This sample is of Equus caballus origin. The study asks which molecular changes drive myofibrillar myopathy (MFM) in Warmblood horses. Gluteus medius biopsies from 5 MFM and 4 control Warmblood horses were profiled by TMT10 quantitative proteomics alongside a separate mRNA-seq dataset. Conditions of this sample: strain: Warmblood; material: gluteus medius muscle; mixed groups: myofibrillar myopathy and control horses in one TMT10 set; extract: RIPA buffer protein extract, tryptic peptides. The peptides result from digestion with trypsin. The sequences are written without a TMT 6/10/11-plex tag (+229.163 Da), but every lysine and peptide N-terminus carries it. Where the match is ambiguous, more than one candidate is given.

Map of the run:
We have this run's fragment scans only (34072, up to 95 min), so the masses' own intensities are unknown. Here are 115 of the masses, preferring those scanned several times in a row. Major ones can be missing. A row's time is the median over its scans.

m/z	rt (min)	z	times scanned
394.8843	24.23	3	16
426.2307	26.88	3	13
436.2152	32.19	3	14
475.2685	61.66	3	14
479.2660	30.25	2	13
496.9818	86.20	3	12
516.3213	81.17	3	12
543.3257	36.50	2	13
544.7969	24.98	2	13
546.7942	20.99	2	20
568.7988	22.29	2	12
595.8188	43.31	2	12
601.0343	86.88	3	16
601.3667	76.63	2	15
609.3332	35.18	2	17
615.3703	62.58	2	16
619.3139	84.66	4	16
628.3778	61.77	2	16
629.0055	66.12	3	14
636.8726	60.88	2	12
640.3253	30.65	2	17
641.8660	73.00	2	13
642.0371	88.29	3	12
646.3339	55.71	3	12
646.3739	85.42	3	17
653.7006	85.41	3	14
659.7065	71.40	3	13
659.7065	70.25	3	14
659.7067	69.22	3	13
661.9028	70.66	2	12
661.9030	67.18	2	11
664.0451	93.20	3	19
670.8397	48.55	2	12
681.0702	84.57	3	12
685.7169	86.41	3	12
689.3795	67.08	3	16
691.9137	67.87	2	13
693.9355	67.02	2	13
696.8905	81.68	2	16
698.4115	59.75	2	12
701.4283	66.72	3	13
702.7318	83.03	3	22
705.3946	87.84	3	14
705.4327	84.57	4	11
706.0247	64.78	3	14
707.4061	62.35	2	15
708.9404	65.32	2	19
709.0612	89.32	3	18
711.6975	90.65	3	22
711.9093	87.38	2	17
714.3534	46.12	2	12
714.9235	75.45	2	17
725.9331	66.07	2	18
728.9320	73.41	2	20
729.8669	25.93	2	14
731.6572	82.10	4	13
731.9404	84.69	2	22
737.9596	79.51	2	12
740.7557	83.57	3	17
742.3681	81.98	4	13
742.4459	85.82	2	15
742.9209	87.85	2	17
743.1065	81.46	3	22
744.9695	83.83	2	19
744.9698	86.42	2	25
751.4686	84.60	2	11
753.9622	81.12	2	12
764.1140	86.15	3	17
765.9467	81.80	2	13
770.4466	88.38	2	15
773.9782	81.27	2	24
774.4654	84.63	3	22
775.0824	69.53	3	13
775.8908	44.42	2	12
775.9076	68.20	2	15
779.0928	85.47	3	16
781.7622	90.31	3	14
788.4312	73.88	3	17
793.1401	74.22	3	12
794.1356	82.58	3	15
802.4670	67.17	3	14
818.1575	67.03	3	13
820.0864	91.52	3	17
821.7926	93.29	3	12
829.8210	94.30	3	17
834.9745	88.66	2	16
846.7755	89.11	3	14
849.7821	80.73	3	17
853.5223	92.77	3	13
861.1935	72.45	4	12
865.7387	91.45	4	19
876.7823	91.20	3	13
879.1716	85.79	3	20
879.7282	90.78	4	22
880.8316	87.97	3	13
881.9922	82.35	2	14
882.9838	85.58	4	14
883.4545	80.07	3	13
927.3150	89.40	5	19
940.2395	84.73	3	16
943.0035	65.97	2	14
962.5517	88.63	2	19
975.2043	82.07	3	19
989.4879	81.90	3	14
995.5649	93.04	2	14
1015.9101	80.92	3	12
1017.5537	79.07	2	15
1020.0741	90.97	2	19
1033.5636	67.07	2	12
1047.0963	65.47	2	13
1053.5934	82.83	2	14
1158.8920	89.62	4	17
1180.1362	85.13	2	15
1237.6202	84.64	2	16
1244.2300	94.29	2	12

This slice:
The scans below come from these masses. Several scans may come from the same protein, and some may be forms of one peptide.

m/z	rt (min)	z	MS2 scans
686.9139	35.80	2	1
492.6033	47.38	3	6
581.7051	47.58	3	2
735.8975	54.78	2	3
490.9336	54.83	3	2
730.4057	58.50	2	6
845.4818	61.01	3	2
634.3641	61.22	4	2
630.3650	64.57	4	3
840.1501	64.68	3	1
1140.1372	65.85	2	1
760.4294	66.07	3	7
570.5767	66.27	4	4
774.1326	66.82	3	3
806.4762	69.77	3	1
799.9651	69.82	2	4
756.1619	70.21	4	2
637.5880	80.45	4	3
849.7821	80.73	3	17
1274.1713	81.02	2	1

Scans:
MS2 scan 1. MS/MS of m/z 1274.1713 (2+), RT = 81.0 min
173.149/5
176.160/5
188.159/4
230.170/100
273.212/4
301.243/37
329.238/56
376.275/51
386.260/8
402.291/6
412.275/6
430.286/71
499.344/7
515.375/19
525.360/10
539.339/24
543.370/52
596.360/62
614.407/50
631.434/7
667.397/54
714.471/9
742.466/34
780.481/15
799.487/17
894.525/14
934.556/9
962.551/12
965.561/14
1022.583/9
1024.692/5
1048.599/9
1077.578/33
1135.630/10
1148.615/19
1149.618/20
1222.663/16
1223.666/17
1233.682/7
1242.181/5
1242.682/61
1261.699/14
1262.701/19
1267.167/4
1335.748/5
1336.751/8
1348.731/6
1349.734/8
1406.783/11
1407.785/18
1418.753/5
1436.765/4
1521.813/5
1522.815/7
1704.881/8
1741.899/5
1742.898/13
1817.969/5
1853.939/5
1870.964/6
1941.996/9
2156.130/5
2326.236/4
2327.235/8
Assignment: VTIAQGYDALSSM[Oxidation]ANIAGYK
P(correct): 99%
Other contenders: nothing close
Labelled peaks: whole tag (230.170) | a1 (301.243) | b1 (329.238) | y1 (376.275) | a2 (402.291) | b2-H2O (412.275) | b2 (430.286) | a3 (515.375) | b3-H2O (525.360) | y2 (539.339) | b3 (543.370) | y3 (596.360) | b4 (614.407) | y4 (667.397) | a5 (714.471) | b5 (742.466) | y5 (780.481) | b6 (799.487) | y6 (894.525) | a7 (934.556) | b7 (962.551) | y7 (965.561) | y8-CH4SO (1048.599) | b8 (1077.578) | y9-CH4SO (1135.630) | b9 (1148.615) | b9 isotope (1149.618) | y10-CH4SO (1222.663) | y10-CH4SO isotope (1223.666) | precursor-CH4SO 2+ (1242.181) | b10 (1261.699) | b10 isotope (1262.701) | y11-CH4SO (1335.748) | y11-CH4SO isotope (1336.751) | b11 (1348.731) | b11 isotope (1349.734) | y12-CH4SO (1406.783) | y13-CH4SO (1521.813) | y13-CH4SO isotope (1522.815) | y15-CH4SO (1741.899)

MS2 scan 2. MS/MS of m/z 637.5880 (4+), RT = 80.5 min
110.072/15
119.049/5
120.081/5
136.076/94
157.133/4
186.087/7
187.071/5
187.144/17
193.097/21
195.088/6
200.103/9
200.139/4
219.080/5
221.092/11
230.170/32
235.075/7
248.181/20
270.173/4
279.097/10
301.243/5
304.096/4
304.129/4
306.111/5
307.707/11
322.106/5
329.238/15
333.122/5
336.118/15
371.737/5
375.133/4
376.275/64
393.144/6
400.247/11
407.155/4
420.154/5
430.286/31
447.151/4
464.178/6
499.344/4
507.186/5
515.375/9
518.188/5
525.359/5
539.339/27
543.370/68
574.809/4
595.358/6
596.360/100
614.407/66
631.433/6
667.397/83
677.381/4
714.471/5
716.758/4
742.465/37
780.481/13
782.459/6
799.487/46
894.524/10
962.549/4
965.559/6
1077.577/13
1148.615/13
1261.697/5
Same neutral mass as scan 1, at another charge. The peaks in common include scan 1's b10, y1, y2, y3, y4, y5, y6 and y7.
Assignment: VTIAQGYDALSSM[Oxidation]ANIAGYK
P(correct): 99%
Other contenders: nothing close
Labelled peaks: Imm-Y (136.076) | int. QG (186.087) | int. DA (187.071) | int. GY-CO (193.097) | int. AQ (200.103) | int. M[Oxidation]A (219.080) | int. GY (221.092) | whole tag (230.170) | int. SM[Oxidation] (235.075) | y2 2+ (270.173) | int. YD (279.097) | a1 (301.243) | int. SSM[Oxidation]-H2O (304.096) | int. SM[Oxidation]A (306.111) | int. SSM[Oxidation] (322.106) | b1 (329.238) | int. M[Oxidation]AN (333.122) | int. GYD (336.118) | y1 (376.275) | int. SSM[Oxidation]A (393.144) | int. GYDA (407.155) | int. SM[Oxidation]AN (420.154) | b2 (430.286) | int. QGYD (464.178) | a3 (515.375) | b3-H2O (525.359) | y2 (539.339) | b3 (543.370) | y3 (596.360) | b4 (614.407) | y4 (667.397) | a5 (714.471) | b5 (742.465) | y5 (780.481) | b6-NH3 (782.459) | b6 (799.487) | y6 (894.524) | b7 (962.549) | y7 (965.559) | b8 (1077.577) | b9 (1148.615) | b10 (1261.697)

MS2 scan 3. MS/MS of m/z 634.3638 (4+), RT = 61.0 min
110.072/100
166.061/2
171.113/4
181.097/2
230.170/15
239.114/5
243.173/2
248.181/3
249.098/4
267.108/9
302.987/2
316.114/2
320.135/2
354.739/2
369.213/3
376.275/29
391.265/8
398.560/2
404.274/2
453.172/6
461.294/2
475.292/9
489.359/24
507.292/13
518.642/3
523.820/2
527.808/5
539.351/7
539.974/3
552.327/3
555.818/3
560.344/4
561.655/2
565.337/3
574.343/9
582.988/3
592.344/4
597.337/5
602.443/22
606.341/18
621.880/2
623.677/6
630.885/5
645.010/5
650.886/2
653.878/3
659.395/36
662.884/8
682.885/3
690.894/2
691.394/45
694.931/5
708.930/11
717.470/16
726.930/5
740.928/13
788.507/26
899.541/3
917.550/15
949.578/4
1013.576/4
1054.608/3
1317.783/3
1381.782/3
Assignment: VRAPM[Oxidation]VNPTLGVHEADLLK
P(correct): 99%
Other contenders: nothing close
Labelled peaks: Imm-H (110.072) | int. LG (171.113) | whole tag (230.170) | int. HE-CO (239.114) | b2 2+ (243.173) | int. HE-H2O (249.098) | int. HE (267.108) | int. EAD (316.114) | int. PTLG (369.213) | y1 (376.275) | int. HEAD (453.172) | y2 (489.359) | b7 2+ (507.292) | y7 2+ (527.808) | b3-NH3 (539.351) | b13 3+ (539.974) | b8 2+ (555.818) | b14 3+ (582.988) | b9-H2O 2+ (597.337) | y3 (602.443) | b9 2+ (606.341) | b16 3+ (645.010) | b10-H2O 2+ (653.878) | b10 2+ (662.884) | b11-NH3 2+ (682.885) | b11 2+ (691.394) | y4 (717.470) | b12 2+ (740.928) | y5 (788.507) | b6 (899.541) | y6 (917.550) | b7-CH4SO (949.578) | b7 (1013.576) | y7 (1054.608) | b11-CH4SO (1317.783) | b11 (1381.782)

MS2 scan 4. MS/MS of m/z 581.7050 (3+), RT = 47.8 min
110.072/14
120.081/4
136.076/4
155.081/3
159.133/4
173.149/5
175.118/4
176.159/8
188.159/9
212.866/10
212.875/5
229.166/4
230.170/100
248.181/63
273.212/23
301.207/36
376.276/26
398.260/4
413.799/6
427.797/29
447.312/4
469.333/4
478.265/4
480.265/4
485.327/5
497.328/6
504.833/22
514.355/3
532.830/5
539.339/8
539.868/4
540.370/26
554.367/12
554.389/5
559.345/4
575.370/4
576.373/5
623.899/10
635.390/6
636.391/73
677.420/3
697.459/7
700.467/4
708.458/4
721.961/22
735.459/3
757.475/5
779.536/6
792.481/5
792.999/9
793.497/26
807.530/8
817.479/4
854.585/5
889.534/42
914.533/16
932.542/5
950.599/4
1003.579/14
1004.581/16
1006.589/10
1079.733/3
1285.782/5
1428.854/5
Assignment: APVKPGVPYK
P(correct): 99%
Other contenders: nothing close
Labelled peaks: Imm-Y (136.076) | int. PG (155.081) | whole tag (230.170) | a1 (273.212) | b1 (301.207) | y1 (376.276) | b2 (398.260) | b4 2+ (427.797) | a3 (469.333) | b3 (497.328) | b6 2+ (504.833) | y2 (539.339) | b7 2+ (554.367) | int. PVK (554.389) | y7 2+ (623.899) | y3 (636.391) | int. PVKPG (708.458) | y9 2+ (721.961) | y4 (735.459) | y5 (792.481) | int. PVKPGV (807.530) | b4 (854.585) | y6 (889.534)

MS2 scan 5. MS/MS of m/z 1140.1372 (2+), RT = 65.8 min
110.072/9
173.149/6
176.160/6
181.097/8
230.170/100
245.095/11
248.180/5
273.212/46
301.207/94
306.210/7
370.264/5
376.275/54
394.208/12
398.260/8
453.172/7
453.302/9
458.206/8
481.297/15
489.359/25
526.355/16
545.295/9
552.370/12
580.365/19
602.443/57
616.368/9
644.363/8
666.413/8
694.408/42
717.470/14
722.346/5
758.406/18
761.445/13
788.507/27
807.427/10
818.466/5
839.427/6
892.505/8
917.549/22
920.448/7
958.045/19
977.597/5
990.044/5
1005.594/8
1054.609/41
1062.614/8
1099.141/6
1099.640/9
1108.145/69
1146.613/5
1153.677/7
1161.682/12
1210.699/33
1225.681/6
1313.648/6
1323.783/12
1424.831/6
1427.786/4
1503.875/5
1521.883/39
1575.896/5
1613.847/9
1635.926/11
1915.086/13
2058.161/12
Against scan 3, this peptide measures about 255.17 Da lighter. Shared peaks include that scan's y1, y2, y3, y4, y5, y6 and y7. Moved by the same mass: scan 3's b6 to 644.363 (b4 here), b7 to 758.406 (b5 here).
Assignment: APM[Oxidation]VNPTLGVHEADLLK
P(correct): 99%
Other contenders: nothing close
Labelled peaks: Imm-H (110.072) | whole tag (230.170) | int. PM[Oxidation] (245.095) | a1 (273.212) | b1 (301.207) | a2 (370.264) | y1 (376.275) | b2 (398.260) | int. HEAD (453.172) | int. PM[Oxidation]VN (458.206) | b3-CH4SO (481.297) | y2 (489.359) | b3 (545.295) | b4-CH4SO (580.365) | y3 (602.443) | a4 (616.368) | b4 (644.363) | b5-CH4SO (694.408) | y4 (717.470) | b5 (758.406) | y12 2+ (761.445) | y5 (788.507) | y13 2+ (818.466) | b14 2+ (839.427) | b7-CH4SO (892.505) | y6 (917.549) | y16-CH4SO 2+ (958.045) | y16 2+ (990.044) | b8-CH4SO (1005.594) | y7 (1054.609) | b9-CH4SO (1062.614) | precursor-CH4SO 2+ (1108.145) | y8 (1153.677) | b10-CH4SO (1161.682) | y9 (1210.699) | b10 (1225.681) | y10 (1323.783) | y11 (1424.831) | b12-CH4SO (1427.786) | y12-H2O (1503.875) | y12 (1521.883) | b14-CH4SO (1613.847) | y13 (1635.926) | y16-CH4SO (1915.086)

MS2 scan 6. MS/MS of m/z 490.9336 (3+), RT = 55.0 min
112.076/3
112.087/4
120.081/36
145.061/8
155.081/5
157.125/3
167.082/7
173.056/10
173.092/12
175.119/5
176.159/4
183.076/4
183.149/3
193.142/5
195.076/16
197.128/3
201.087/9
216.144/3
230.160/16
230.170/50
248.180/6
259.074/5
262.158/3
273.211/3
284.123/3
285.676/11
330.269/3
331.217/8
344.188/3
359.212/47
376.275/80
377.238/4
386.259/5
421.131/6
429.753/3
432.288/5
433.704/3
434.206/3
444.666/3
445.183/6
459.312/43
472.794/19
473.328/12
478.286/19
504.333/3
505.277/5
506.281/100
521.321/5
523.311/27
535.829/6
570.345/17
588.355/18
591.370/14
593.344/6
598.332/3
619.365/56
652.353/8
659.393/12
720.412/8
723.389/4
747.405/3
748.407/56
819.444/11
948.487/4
Assignment: EFIEAEM[Oxidation]K
P(correct): 99%
Other contenders: nothing close
Labelled peaks: Imm-F (120.081) | int. EA-CO (173.092) | int. EA-H2O (183.076) | int. EA (201.087) | y2-CH4SO 2+ (230.160) | whole tag (230.170) | y2 2+ (262.158) | a1 (331.217) | b1 (359.212) | y1 (376.275) | y2-CH4SO (459.312) | a2 (478.286) | b2 (506.281) | y2 (523.311) | y3-CH4SO (588.355) | a3 (591.370) | b3 (619.365) | y3 (652.353) | y4-CH4SO (659.393) | a4 (720.412) | y4 (723.389) | b4 (748.407) | b5 (819.444) | b6 (948.487)

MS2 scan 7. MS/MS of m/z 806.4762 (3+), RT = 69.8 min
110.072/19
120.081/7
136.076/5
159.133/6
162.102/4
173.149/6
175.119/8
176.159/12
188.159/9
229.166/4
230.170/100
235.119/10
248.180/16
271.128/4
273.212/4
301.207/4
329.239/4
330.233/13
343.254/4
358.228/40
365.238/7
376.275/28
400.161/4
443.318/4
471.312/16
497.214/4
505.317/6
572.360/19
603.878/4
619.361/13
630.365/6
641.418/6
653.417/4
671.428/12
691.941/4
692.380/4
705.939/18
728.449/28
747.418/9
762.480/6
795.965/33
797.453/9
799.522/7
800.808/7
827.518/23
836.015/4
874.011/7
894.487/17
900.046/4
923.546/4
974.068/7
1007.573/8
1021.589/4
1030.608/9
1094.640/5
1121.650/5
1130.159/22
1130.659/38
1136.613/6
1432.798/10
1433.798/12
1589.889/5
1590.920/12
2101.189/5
Assignment: QLTVGVPKEIFQNEK
P(correct): 99%
Other contenders: nothing close
Labelled peaks: Imm-F (120.081) | whole tag (230.170) | a1 (330.233) | b1 (358.228) | y1 (376.275) | a2 (443.318) | b2 (471.312) | y2 (505.317) | b3 (572.360) | y3 (619.361) | b8 2+ (641.418) | b4-H2O (653.417) | b4 (671.428) | b9 2+ (705.939) | b5 (728.449) | y4 (747.418) | b10 2+ (762.480) | y9 2+ (795.965) | a6 (799.522) | precursor-NH3 3+ (800.808) | b6 (827.518) | b11 2+ (836.015) | y11 2+ (874.011) | y5 (894.487) | b12 2+ (900.046) | y12 2+ (923.546) | y13 2+ (974.068) | y6 (1007.573) | b14 2+ (1021.589) | y14 2+ (1030.608) | y7 (1136.613) | y9 (1590.920)

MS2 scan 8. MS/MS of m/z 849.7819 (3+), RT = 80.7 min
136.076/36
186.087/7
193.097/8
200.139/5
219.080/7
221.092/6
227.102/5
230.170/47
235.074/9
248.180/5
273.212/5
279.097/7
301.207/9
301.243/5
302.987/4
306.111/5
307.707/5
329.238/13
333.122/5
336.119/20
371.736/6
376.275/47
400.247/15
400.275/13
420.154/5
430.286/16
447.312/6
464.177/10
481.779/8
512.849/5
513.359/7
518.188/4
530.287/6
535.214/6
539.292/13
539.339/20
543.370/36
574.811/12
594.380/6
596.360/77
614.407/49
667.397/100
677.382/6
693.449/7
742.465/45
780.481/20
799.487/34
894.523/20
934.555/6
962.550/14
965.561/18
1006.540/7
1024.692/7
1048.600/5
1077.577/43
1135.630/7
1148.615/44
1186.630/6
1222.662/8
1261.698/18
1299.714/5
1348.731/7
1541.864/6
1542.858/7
Same neutral mass as scan 2, at another charge and at about the same time. Recurring here: that scan's b10, y1, y2, y3, y4, y5, y6 and y7.
Assignment: VTIAQGYDALSSM[Oxidation]ANIAGYK
P(correct): 99%
Other contenders: nothing close
Labelled peaks: Imm-Y (136.076) | int. QG (186.087) | int. GY-CO (193.097) | int. M[Oxidation]A (219.080) | int. GY (221.092) | whole tag (230.170) | int. SM[Oxidation] (235.074) | int. YD (279.097) | a1 (301.243) | int. SM[Oxidation]A (306.111) | b1 (329.238) | int. M[Oxidation]AN (333.122) | int. GYD (336.119) | y1 (376.275) | int. SM[Oxidation]AN (420.154) | b2 (430.286) | int. QGYD (464.177) | y2 (539.339) | b3 (543.370) | y3 (596.360) | b4 (614.407) | y4 (667.397) | b5 (742.465) | y5 (780.481) | b6 (799.487) | y6 (894.523) | a7 (934.555) | b7 (962.550) | y7 (965.561) | y8-CH4SO (1048.600) | b8 (1077.577) | y9-CH4SO (1135.630) | b9 (1148.615) | y10-CH4SO (1222.662) | b10 (1261.698) | b11 (1348.731)

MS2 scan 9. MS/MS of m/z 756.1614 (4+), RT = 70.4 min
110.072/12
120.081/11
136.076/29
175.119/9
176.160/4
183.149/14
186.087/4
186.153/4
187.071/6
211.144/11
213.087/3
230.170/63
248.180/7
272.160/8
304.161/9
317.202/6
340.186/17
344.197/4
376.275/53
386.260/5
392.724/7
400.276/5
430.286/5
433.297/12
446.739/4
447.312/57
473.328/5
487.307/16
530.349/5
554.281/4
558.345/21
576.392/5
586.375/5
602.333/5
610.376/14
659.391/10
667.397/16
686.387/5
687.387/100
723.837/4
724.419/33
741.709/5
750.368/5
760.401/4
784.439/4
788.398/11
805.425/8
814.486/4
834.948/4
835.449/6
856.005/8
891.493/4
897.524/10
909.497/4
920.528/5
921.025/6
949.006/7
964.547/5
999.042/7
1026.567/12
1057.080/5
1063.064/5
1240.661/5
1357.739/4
Assignment: SLGAEPLEVDLKESGEGQGGYAK
P(correct): 99%
Other contenders: nothing close
Labelled peaks: Imm-Y (136.076) | int. PL-CO (183.149) | int. GQ (186.087) | int. GE (187.071) | int. PL (211.144) | whole tag (230.170) | b1 (317.202) | int. EPL (340.186) | y1 (376.275) | b2 (430.286) | y7-NH3 2+ (446.739) | y2 (447.312) | b3 (487.307) | a4 (530.349) | int. PLEVD (554.281) | b4 (558.345) | int. DLK (586.375) | y3 (610.376) | a5 (659.391) | y4 (667.397) | b5 (687.387) | y5 (724.419) | b6 (784.439) | y12 2+ (834.948) | y6-NH3 (835.449) | b12 2+ (856.005) | y13 2+ (891.493) | b7 (897.524) | y7 (909.497) | b13 2+ (920.528) | b13 2+ isotope (921.025) | y14 2+ (949.006) | b8 (1026.567) | b16 2+ (1057.080) | y16 2+ (1063.064) | b10 (1240.661)

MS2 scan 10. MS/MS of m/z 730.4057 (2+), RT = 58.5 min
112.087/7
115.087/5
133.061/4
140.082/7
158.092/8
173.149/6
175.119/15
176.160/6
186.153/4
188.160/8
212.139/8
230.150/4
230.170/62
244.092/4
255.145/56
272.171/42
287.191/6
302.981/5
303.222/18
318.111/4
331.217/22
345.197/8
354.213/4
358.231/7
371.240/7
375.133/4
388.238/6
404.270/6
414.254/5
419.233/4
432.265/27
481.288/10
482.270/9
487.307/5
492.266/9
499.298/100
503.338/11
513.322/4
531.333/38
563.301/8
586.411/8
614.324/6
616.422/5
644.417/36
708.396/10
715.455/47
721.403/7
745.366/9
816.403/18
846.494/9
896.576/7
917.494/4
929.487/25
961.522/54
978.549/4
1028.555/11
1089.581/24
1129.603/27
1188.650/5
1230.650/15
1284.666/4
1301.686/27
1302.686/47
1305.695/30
Assignment: TTVLAMDQVPR
P(correct): 99%
Other contenders: nothing close
Labelled peaks: Imm-R-NH3 (112.087) | y1-NH3 (158.092) | y1 (175.119) | whole tag (230.170) | int. DQ (244.092) | y2-NH3 (255.145) | y2 (272.171) | a1 (303.222) | int. AMD (318.111) | b1 (331.217) | y3-NH3 (354.213) | y3 (371.240) | int. MDQ (375.133) | a2 (404.270) | b2-H2O (414.254) | b2 (432.265) | y4-H2O (481.288) | y4-NH3 (482.270) | y4 (499.298) | a3 (503.338) | b3-H2O (513.322) | b3 (531.333) | y5 (614.324) | a4 (616.422) | b4 (644.417) | b5 (715.455) | precursor-H2O 2+ (721.403) | y6 (745.366) | y7 (816.403) | b6 (846.494) | y8 (929.487) | b7 (961.522) | y9 (1028.555) | b8 (1089.581) | y10 (1129.603) | b9 (1188.650)

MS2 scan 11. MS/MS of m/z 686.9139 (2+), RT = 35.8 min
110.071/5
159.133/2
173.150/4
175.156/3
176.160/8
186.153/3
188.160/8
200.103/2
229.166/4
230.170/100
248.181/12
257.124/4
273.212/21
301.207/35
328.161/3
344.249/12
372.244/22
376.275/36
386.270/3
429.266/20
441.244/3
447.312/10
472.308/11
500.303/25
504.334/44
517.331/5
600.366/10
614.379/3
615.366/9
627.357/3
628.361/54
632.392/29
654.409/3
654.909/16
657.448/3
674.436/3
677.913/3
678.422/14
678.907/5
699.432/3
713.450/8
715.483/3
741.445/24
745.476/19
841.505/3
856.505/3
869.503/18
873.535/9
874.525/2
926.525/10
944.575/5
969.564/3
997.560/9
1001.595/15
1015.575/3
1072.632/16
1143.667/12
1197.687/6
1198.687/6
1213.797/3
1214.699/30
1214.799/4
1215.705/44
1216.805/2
Assignment: AAGAQIQGAK
P(correct): 99%
Other contenders: nothing close
Labelled peaks: int. AQ (200.103) | whole tag (230.170) | int. GAQ (257.124) | a1 (273.212) | b1 (301.207) | int. AGAQ (328.161) | a2 (344.249) | b2 (372.244) | y1 (376.275) | b3 (429.266) | int. AQIQ (441.244) | y2 (447.312) | a4 (472.308) | b4 (500.303) | y3 (504.334) | a5 (600.366) | y4-H2O (614.379) | y4-NH3 (615.366) | b5 (628.361) | y4 (632.392) | precursor-H2O 2+ (677.913) | a6 (713.450) | b6 (741.445) | y5 (745.476) | a7 (841.505) | y6-NH3 (856.505) | b7 (869.503) | y6 (873.535) | b8 (926.525) | y7 (944.575) | a9 (969.564) | b9 (997.560) | y8 (1001.595) | y9 (1072.632)

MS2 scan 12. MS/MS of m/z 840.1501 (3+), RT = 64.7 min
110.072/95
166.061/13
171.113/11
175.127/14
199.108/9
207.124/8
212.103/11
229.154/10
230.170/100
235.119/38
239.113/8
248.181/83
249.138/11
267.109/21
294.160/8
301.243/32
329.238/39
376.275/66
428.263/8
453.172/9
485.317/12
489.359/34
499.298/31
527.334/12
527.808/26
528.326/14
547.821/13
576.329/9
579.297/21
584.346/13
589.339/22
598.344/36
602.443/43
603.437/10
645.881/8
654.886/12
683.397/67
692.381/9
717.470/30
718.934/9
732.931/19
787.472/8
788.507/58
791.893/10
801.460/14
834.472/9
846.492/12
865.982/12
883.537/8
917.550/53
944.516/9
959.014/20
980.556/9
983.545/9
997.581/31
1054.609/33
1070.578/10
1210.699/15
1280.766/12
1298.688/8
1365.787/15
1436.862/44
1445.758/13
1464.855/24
Relative to scan 3, the neutral mass is about 16.00 Da lighter. The peaks in common include scan 3's y1, y2, y3, y4, y5, y6, y7 and y7 2+. Shifted by that mass, divided by the ion's charge: that scan's b6 to 883.537, b7 to 997.581, b7 2+ to 499.298, b8 2+ to 547.821, b9 2+ to 598.344.
Assignment: VRAPMVNPTLGVHEADLLK
P(correct): 99%
Other contenders: nothing close
Labelled peaks: Imm-H (110.072) | int. LG (171.113) | int. PT (199.108) | int. NP (212.103) | whole tag (230.170) | int. HE-CO (239.113) | int. HE (267.109) | a1 (301.243) | b1 (329.238) | y1 (376.275) | int. HEAD (453.172) | y2 (489.359) | b7 2+ (499.298) | y7 2+ (527.808) | b8 2+ (547.821) | b9-H2O 2+ (589.339) | b9 2+ (598.344) | y3 (602.443) | b10-H2O 2+ (645.881) | b10 2+ (654.886) | b11 2+ (683.397) | y4 (717.470) | b12 2+ (732.931) | y5 (788.507) | b13 2+ (801.460) | b14 2+ (865.982) | b6 (883.537) | y6 (917.550) | b16 2+ (959.014) | b7-NH3 (980.556) | b7 (997.581) | y7 (1054.609) | y9 (1210.699) | b11 (1365.787) | a12 (1436.862) | b12 (1464.855)

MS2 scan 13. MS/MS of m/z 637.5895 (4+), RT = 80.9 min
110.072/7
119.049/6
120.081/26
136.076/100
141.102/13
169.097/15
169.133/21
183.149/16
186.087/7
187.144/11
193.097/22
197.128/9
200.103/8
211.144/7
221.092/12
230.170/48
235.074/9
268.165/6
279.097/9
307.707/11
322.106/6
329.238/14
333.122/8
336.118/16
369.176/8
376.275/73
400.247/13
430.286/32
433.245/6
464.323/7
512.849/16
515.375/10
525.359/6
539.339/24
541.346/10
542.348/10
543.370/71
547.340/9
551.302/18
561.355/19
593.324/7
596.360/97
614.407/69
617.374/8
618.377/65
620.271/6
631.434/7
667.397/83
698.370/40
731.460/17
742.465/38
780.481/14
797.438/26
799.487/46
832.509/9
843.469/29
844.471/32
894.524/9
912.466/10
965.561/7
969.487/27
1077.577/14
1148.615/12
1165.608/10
Same neutral mass as scan 1, in a different charge state and at about the same time. Recurring here: scan 1's b9, y1, y2, y3, y4, y5, y6 and y7.
Assignment: VTIAQGYDALSSM[Oxidation]ANIAGYK
P(correct): 99%
Other contenders: nothing close
Labelled peaks: Imm-Y (136.076) | int. QG (186.087) | int. GY-CO (193.097) | int. AQ (200.103) | int. GY (221.092) | whole tag (230.170) | int. SM[Oxidation] (235.074) | int. YD (279.097) | int. SSM[Oxidation] (322.106) | b1 (329.238) | int. M[Oxidation]AN (333.122) | int. GYD (336.118) | y1 (376.275) | b2 (430.286) | a3 (515.375) | b3-H2O (525.359) | y2 (539.339) | b3 (543.370) | y3 (596.360) | b4 (614.407) | y4 (667.397) | b5 (742.465) | y5 (780.481) | b6 (799.487) | y6 (894.524) | y7 (965.561) | b8 (1077.577) | b9 (1148.615)
Likely also present: SSFFVNGLTLGGQK, 3+, precursor 638.36. Ions: b3 (551.302) | y3 (561.355) | y4 (618.377) | b4 (698.370) | y5 (731.460) | b5 (797.438) | y6 (832.509)

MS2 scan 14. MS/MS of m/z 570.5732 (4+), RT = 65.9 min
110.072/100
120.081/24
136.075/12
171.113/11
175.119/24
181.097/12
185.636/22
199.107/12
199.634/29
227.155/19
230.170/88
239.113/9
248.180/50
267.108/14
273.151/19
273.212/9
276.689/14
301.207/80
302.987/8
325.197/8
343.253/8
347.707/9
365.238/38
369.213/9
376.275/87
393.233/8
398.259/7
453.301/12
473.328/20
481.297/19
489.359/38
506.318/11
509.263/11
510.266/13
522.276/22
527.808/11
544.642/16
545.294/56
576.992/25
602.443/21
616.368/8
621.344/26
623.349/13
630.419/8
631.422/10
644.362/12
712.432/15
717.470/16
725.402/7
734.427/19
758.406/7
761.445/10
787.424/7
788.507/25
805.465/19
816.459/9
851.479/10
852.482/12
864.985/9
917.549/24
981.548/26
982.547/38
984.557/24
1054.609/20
The same neutral mass as scan 5, at another charge and at about the same time. The peaks in common include scan 5's y1, y2, y3, y4, y5, y6, y7 and y12 2+.
Assignment: APM[Oxidation]VNPTLGVHEADLLK
P(correct): 99%
Other contenders: nothing close
Labelled peaks: Imm-H (110.072) | whole tag (230.170) | a1 (273.212) | b1 (301.207) | int. PTLG (369.213) | y1 (376.275) | b2 (398.259) | b3-CH4SO (481.297) | y2 (489.359) | y7 2+ (527.808) | b3 (545.294) | y3 (602.443) | a4 (616.368) | b4 (644.362) | y4 (717.470) | b5 (758.406) | y12 2+ (761.445) | y5 (788.507) | y6 (917.549) | y7 (1054.609)

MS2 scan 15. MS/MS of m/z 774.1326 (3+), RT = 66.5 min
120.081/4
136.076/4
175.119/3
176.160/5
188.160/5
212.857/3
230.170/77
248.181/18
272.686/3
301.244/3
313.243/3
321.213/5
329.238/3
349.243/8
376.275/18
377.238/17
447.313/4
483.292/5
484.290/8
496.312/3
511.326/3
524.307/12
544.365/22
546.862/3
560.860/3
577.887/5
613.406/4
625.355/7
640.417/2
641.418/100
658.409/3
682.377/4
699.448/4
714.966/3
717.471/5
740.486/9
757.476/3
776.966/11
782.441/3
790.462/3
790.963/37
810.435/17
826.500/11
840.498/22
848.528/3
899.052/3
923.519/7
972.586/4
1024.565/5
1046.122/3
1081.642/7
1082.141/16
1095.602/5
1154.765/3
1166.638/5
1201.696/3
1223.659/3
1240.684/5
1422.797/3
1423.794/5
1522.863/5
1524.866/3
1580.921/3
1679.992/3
Assignment: FFTGQITAAGKVPPAK
P(correct): 99%
Other contenders: nothing close
Labelled peaks: Imm-F (120.081) | whole tag (230.170) | y3 2+ (272.686) | y4 2+ (321.213) | a1 (349.243) | y1 (376.275) | b1 (377.238) | y2 (447.313) | a2 (496.312) | b2 (524.307) | y3 (544.365) | y7 2+ (577.887) | y8 2+ (613.406) | b3 (625.355) | y4 (641.418) | b4 (682.377) | y10 2+ (699.448) | y5 (740.486) | a5 (782.441) | b11 2+ (790.963) | b5 (810.435) | b12 2+ (840.498) | y13 2+ (848.528) | y14 2+ (899.052) | b6 (923.519) | y15 2+ (972.586) | b7 (1024.565) | b8 (1095.602) | y7 (1154.765) | b9 (1166.638) | b10 (1223.659) | b11 (1580.921) | b12 (1679.992)

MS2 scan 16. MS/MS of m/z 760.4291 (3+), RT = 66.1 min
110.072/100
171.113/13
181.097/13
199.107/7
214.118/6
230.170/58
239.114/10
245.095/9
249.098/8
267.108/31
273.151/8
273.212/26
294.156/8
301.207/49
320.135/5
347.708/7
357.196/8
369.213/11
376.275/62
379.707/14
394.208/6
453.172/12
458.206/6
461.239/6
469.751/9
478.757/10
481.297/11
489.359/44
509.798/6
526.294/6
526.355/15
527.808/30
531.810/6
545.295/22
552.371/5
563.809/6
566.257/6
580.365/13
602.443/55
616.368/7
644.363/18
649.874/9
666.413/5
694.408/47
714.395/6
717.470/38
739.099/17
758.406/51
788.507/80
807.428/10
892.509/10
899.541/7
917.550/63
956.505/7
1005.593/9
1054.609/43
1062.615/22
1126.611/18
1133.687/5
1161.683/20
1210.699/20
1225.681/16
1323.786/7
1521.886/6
The same neutral mass as scan 14, in a different charge state and at about the same time. The peaks in common include scan 14's y1, y2, y3, y4, y5, y6, y7 and y7 2+.
Assignment: APM[Oxidation]VNPTLGVHEADLLK
P(correct): 99%
Other contenders: nothing close
Labelled peaks: Imm-H (110.072) | int. LG (171.113) | int. PT-H2O (181.097) | int. PT (199.107) | int. VN (214.118) | whole tag (230.170) | int. HE-CO (239.114) | int. PM[Oxidation] (245.095) | int. HE-H2O (249.098) | int. HE (267.108) | a1 (273.212) | int. GVH (294.156) | b1 (301.207) | int. PTLG (369.213) | y1 (376.275) | int. HEAD (453.172) | int. PM[Oxidation]VN (458.206) | b3-CH4SO (481.297) | y2 (489.359) | y7 2+ (527.808) | b3 (545.295) | b4-CH4SO (580.365) | y3 (602.443) | a4 (616.368) | b4 (644.363) | b5-CH4SO (694.408) | y4 (717.470) | precursor-CH4SO 3+ (739.099) | b5 (758.406) | y5 (788.507) | b7-CH4SO (892.509) | y6-H2O (899.541) | y6 (917.550) | b7 (956.505) | b8-CH4SO (1005.593) | y7 (1054.609) | b9-CH4SO (1062.615) | b9 (1126.611) | b10-CH4SO (1161.683) | y9 (1210.699) | b10 (1225.681) | y10 (1323.786) | y12 (1521.886)

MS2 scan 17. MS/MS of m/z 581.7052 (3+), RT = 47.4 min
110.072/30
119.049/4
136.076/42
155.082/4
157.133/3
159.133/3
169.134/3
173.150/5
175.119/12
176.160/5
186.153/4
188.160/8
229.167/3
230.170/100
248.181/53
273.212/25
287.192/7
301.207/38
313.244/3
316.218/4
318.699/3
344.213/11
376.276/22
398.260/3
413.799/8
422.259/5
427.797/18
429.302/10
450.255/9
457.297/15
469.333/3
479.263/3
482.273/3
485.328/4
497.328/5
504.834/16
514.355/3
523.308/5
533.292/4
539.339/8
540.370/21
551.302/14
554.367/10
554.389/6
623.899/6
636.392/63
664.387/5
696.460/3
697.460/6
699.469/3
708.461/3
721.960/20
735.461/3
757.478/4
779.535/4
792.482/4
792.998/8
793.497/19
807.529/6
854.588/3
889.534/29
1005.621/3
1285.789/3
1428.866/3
Same precursor as scan 4 and at about the same time. Shared peaks include that scan's y1, y2, y3, y4, y5, y6, y7 2+ and y9 2+.
Assignment: APVKPGVPYK
P(correct): 99%
Other contenders: nothing close
Labelled peaks: Imm-Y (136.076) | int. PG (155.082) | whole tag (230.170) | a1 (273.212) | b1 (301.207) | y3 2+ (318.699) | y1 (376.276) | b2 (398.260) | b4 2+ (427.797) | a3 (469.333) | b3 (497.328) | b6 2+ (504.834) | y2 (539.339) | b7 2+ (554.367) | int. PVK (554.389) | y7 2+ (623.899) | y3 (636.392) | int. PVKPG (708.461) | y9 2+ (721.960) | y4 (735.461) | y5 (792.482) | int. PVKPGV (807.529) | b4 (854.588) | y6 (889.534)

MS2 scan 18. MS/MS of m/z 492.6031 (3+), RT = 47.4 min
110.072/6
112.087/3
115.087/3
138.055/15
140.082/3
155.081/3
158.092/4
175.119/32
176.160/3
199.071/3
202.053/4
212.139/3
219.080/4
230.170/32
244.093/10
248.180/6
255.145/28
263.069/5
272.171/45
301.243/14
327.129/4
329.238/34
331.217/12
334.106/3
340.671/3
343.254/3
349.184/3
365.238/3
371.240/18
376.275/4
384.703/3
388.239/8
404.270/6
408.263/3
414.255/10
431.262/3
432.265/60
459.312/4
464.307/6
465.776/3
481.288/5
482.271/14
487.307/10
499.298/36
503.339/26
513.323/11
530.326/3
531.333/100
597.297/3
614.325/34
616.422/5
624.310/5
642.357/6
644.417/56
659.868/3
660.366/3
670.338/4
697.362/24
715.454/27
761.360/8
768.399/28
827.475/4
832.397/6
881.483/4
Compared with scan 10, the neutral mass is about 15.99 Da heavier. Recurring here: that scan's b3, b4, b5, y1, y2, y3, y4 and y5. Shifted by that mass: that scan's y6 to 761.360, y7 to 832.397.
Assignment: TTVLAM[Oxidation]DQVPR
P(correct): 99%
Other contenders: nothing close
Labelled peaks: Imm-R-NH3 (112.087) | y1-NH3 (158.092) | y1 (175.119) | int. AM[Oxidation] (219.080) | whole tag (230.170) | int. DQ (244.093) | y2-NH3 (255.145) | int. M[Oxidation]D (263.069) | y2 (272.171) | b1 (331.217) | int. AM[Oxidation]D (334.106) | y3 (371.240) | a2 (404.270) | b2-H2O (414.255) | b2 (432.265) | y4-H2O (481.288) | y4-NH3 (482.271) | y4 (499.298) | a3 (503.339) | b3-H2O (513.323) | b3 (531.333) | y5-NH3 (597.297) | y5 (614.325) | a4 (616.422) | b4 (644.417) | y6-CH4SO (697.362) | b5 (715.454) | y6 (761.360) | y7-CH4SO (768.399) | y7 (832.397) | y8-CH4SO (881.483)

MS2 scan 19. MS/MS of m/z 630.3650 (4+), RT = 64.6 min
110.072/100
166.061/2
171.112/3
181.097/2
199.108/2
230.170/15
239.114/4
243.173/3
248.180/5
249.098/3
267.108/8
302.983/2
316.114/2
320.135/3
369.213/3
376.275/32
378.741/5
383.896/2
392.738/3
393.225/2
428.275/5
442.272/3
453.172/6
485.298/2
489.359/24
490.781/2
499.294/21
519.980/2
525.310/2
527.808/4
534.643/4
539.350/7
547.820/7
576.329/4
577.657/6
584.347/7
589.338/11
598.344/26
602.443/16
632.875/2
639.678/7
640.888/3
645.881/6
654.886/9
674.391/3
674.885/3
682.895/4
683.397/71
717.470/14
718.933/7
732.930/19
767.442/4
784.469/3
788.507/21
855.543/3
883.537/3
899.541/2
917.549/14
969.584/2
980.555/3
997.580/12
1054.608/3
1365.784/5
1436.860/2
Same neutral mass as scan 12, in a different charge state and at about the same time. The peaks in common include that scan's y1, y2, y3, y4, y5, y6, y7 and y7 2+.
Assignment: VRAPMVNPTLGVHEADLLK
P(correct): 99%
Other contenders: nothing close
Labelled peaks: Imm-H (110.072) | int. LG (171.112) | int. PT-H2O (181.097) | int. PT (199.108) | whole tag (230.170) | int. HE-CO (239.114) | b2 2+ (243.173) | int. HE-H2O (249.098) | int. HE (267.108) | int. EAD (316.114) | int. PTLG (369.213) | y1 (376.275) | b5 2+ (392.738) | b6 2+ (442.272) | int. HEAD (453.172) | y2 (489.359) | b7-NH3 2+ (490.781) | b7 2+ (499.294) | y7 2+ (527.808) | b13 3+ (534.643) | b3-NH3 (539.350) | b8 2+ (547.820) | b14 3+ (577.657) | b9-H2O 2+ (589.338) | b9 2+ (598.344) | y3 (602.443) | b16 3+ (639.678) | b10-H2O 2+ (645.881) | b10 2+ (654.886) | b11-H2O 2+ (674.391) | b11-NH3 2+ (674.885) | b11 2+ (683.397) | y4 (717.470) | b12 2+ (732.930) | b5-NH3 (767.442) | b5 (784.469) | y5 (788.507) | a6 (855.543) | b6 (883.537) | y6-H2O (899.541) | y6 (917.549) | a7 (969.584) | b7-NH3 (980.555) | b7 (997.580) | y7 (1054.608) | b11 (1365.784)

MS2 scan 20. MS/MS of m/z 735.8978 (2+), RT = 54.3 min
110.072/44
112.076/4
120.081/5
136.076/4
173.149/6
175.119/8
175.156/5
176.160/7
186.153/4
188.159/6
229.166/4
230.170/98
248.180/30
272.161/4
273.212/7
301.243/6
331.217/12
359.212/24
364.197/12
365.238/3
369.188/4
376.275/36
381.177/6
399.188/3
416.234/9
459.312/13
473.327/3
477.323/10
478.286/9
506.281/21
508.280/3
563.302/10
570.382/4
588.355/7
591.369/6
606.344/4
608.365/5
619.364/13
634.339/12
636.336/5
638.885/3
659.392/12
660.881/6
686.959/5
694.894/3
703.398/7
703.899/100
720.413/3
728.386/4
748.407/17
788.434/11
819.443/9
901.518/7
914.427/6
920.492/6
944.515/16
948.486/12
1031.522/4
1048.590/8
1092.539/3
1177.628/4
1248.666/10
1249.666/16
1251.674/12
Same neutral mass as scan 6, at another charge. Recurring here: scan 6's b1, b2, b3, b4, b5, b6 and y1.
Assignment: EFIEAEM[Oxidation]K
P(correct): 99%
Other contenders: nothing close
Labelled peaks: Imm-F (120.081) | whole tag (230.170) | a1 (331.217) | b1 (359.212) | y1 (376.275) | y2-CH4SO (459.312) | a2 (478.286) | b2 (506.281) | y3-CH4SO (588.355) | a3 (591.369) | b3 (619.364) | y3-H2O (634.339) | y4-CH4SO (659.392) | precursor-CH4SO 2+ (703.899) | a4 (720.413) | b4 (748.407) | y5-CH4SO (788.434) | b5 (819.443) | y6-CH4SO (901.518) | a6 (920.492) | b6 (948.486) | b7-CH4SO (1031.522) | y7-CH4SO (1048.590)

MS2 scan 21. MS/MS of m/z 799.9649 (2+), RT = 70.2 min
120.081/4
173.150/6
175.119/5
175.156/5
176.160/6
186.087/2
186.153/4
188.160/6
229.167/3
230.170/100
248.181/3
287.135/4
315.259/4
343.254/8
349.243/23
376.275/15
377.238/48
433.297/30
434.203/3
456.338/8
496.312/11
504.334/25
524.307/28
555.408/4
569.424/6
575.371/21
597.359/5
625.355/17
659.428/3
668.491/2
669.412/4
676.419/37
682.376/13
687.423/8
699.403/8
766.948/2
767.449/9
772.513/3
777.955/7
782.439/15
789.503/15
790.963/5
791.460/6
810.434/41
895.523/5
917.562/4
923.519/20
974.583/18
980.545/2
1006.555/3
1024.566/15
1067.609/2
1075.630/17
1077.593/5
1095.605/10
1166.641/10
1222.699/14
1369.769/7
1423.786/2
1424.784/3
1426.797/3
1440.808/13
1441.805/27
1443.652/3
Relative to scan 15, this peptide measures about 721.46 Da lighter. Recurring here: scan 15's b3, b4, b5, b6, b7, b8, b9 and y1. Moved by the same mass: that scan's y7 to 433.297 (y2 here).
Assignment: FFTGQITAAGK
P(correct): 99%
Other contenders: nothing close
Labelled peaks: Imm-F (120.081) | int. GQ (186.087) | whole tag (230.170) | int. TGQ (287.135) | a1 (349.243) | y1 (376.275) | b1 (377.238) | y2 (433.297) | int. FTGQ (434.203) | a2 (496.312) | y3 (504.334) | b2 (524.307) | y4 (575.371) | a3 (597.359) | b3 (625.355) | y5 (676.419) | b4 (682.376) | a5 (782.439) | y6 (789.503) | precursor-H2O 2+ (790.963) | precursor-NH3 2+ (791.460) | b5 (810.434) | a6 (895.523) | y7 (917.562) | b6 (923.519) | y8 (974.583) | b7-H2O (1006.555) | b7 (1024.566) | a8 (1067.609) | y9 (1075.630) | b8-H2O (1077.593) | b8 (1095.605) | b9 (1166.641) | y10 (1222.699)

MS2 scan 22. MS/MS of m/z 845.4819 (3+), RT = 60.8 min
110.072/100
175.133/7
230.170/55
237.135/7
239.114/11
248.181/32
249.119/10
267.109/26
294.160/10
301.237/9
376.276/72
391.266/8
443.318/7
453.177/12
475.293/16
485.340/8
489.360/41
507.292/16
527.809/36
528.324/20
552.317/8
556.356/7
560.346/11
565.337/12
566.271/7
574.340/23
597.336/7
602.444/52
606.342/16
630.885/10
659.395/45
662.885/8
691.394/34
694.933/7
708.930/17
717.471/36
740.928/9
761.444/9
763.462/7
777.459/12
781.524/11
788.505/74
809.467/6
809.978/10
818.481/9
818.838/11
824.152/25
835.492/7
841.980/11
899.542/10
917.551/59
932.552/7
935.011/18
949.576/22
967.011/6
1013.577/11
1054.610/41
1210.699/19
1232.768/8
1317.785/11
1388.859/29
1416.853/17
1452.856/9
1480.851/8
Same neutral mass as scan 3, at another charge and at about the same time. Shared peaks include that scan's y1, y2, y3, y4, y5, y6, y7 and y7 2+.
Assignment: VRAPM[Oxidation]VNPTLGVHEADLLK
P(correct): 99%
Other contenders: nothing close
Labelled peaks: Imm-H (110.072) | whole tag (230.170) | int. VH (237.135) | int. HE-CO (239.114) | int. HE (267.109) | y1 (376.276) | int. HEAD (453.177) | b2 (485.340) | y2 (489.360) | b7 2+ (507.292) | y7 2+ (527.809) | b9-H2O 2+ (597.336) | y3 (602.444) | b9 2+ (606.342) | b10 2+ (662.885) | b11 2+ (691.394) | y4 (717.471) | b12 2+ (740.928) | y12 2+ (761.444) | y5 (788.505) | precursor-CH4SO 3+ (824.152) | b6 (899.542) | y6 (917.551) | b7-CH4SO (949.576) | b16 2+ (967.011) | b7 (1013.577) | y7 (1054.610) | y9 (1210.699) | b11-CH4SO (1317.785) | b12-CH4SO (1416.853) | a12 (1452.856) | b12 (1480.851)

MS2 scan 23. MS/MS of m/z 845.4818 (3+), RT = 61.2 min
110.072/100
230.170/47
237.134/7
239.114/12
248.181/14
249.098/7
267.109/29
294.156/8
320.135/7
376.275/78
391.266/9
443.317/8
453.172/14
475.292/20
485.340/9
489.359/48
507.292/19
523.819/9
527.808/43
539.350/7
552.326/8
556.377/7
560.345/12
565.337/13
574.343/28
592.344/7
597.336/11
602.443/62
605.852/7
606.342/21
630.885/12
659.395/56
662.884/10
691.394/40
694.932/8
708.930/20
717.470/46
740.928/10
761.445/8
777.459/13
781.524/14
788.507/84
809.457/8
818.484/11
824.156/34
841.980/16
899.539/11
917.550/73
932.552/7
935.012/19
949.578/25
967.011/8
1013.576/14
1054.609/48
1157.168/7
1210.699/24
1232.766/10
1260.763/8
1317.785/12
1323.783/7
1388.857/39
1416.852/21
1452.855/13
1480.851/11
The same precursor as scan 22 and at about the same time. The peaks in common include that scan's y3, y4, y5, y6, y7, y7 2+, y9 and y12 2+.
Assignment: VRAPM[Oxidation]VNPTLGVHEADLLK
P(correct): 99%
Other contenders: nothing close
Labelled peaks: Imm-H (110.072) | whole tag (230.170) | int. VH (237.134) | int. HE-CO (239.114) | int. HE-H2O (249.098) | int. HE (267.109) | int. GVH (294.156) | y1 (376.275) | int. HEAD (453.172) | b2 (485.340) | y2 (489.359) | b7 2+ (507.292) | y7 2+ (527.808) | b3-NH3 (539.350) | b3 (556.377) | b9-H2O 2+ (597.336) | y3 (602.443) | y9 2+ (605.852) | b9 2+ (606.342) | b10 2+ (662.884) | b11 2+ (691.394) | y4 (717.470) | b12 2+ (740.928) | y12 2+ (761.445) | y5 (788.507) | b13 2+ (809.457) | precursor-CH4SO 3+ (824.156) | b6 (899.539) | y6 (917.550) | b7-CH4SO (949.578) | b16 2+ (967.011) | b7 (1013.576) | y7 (1054.609) | y9 (1210.699) | b10-CH4SO (1260.763) | b11-CH4SO (1317.785) | y10 (1323.783) | b12-CH4SO (1416.852) | a12 (1452.855) | b12 (1480.851)

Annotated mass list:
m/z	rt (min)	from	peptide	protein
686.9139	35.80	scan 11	AAGAQIQGAK	NNT
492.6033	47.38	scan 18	TTVLAM[Oxidation]DQVPR	NNT
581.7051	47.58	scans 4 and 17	APVKPGVPYK	NNT
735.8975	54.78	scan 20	EFIEAEM[Oxidation]K	NNT
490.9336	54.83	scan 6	EFIEAEM[Oxidation]K	NNT
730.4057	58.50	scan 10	TTVLAMDQVPR	NNT
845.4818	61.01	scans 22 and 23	VRAPM[Oxidation]VNPTLGVHEADLLK	NNT
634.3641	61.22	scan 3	VRAPM[Oxidation]VNPTLGVHEADLLK	NNT
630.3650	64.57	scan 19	VRAPMVNPTLGVHEADLLK	NNT
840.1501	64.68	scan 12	VRAPMVNPTLGVHEADLLK	NNT
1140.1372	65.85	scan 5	APM[Oxidation]VNPTLGVHEADLLK	NNT
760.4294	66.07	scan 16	APM[Oxidation]VNPTLGVHEADLLK	NNT
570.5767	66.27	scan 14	APM[Oxidation]VNPTLGVHEADLLK	NNT
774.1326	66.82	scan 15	FFTGQITAAGKVPPAK	NNT
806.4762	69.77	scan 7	QLTVGVPKEIFQNEK	NNT
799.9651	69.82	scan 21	FFTGQITAAGK	NNT
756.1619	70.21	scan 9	SLGAEPLEVDLKESGEGQGGYAK	NNT
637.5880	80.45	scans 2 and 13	VTIAQGYDALSSM[Oxidation]ANIAGYK	NNT
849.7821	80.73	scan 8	VTIAQGYDALSSM[Oxidation]ANIAGYK	NNT
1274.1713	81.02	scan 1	VTIAQGYDALSSM[Oxidation]ANIAGYK	NNT

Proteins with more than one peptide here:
- Scans 1, 2, 3, 4, 5, 6, 7, 8, 9, 10, 11, 12, 13, 14, 15, 16, 17, 18, 19, 20, 21, 22 and 23: 11 peptides of NAD(P) transhydrogenase, mitochondrial (NNT, A0A3Q2HMT7). These scans cover residues 48-72, 110-119, 130-148, 174-204, 216-231, 270-292 and 297-304 of its 1129 residues.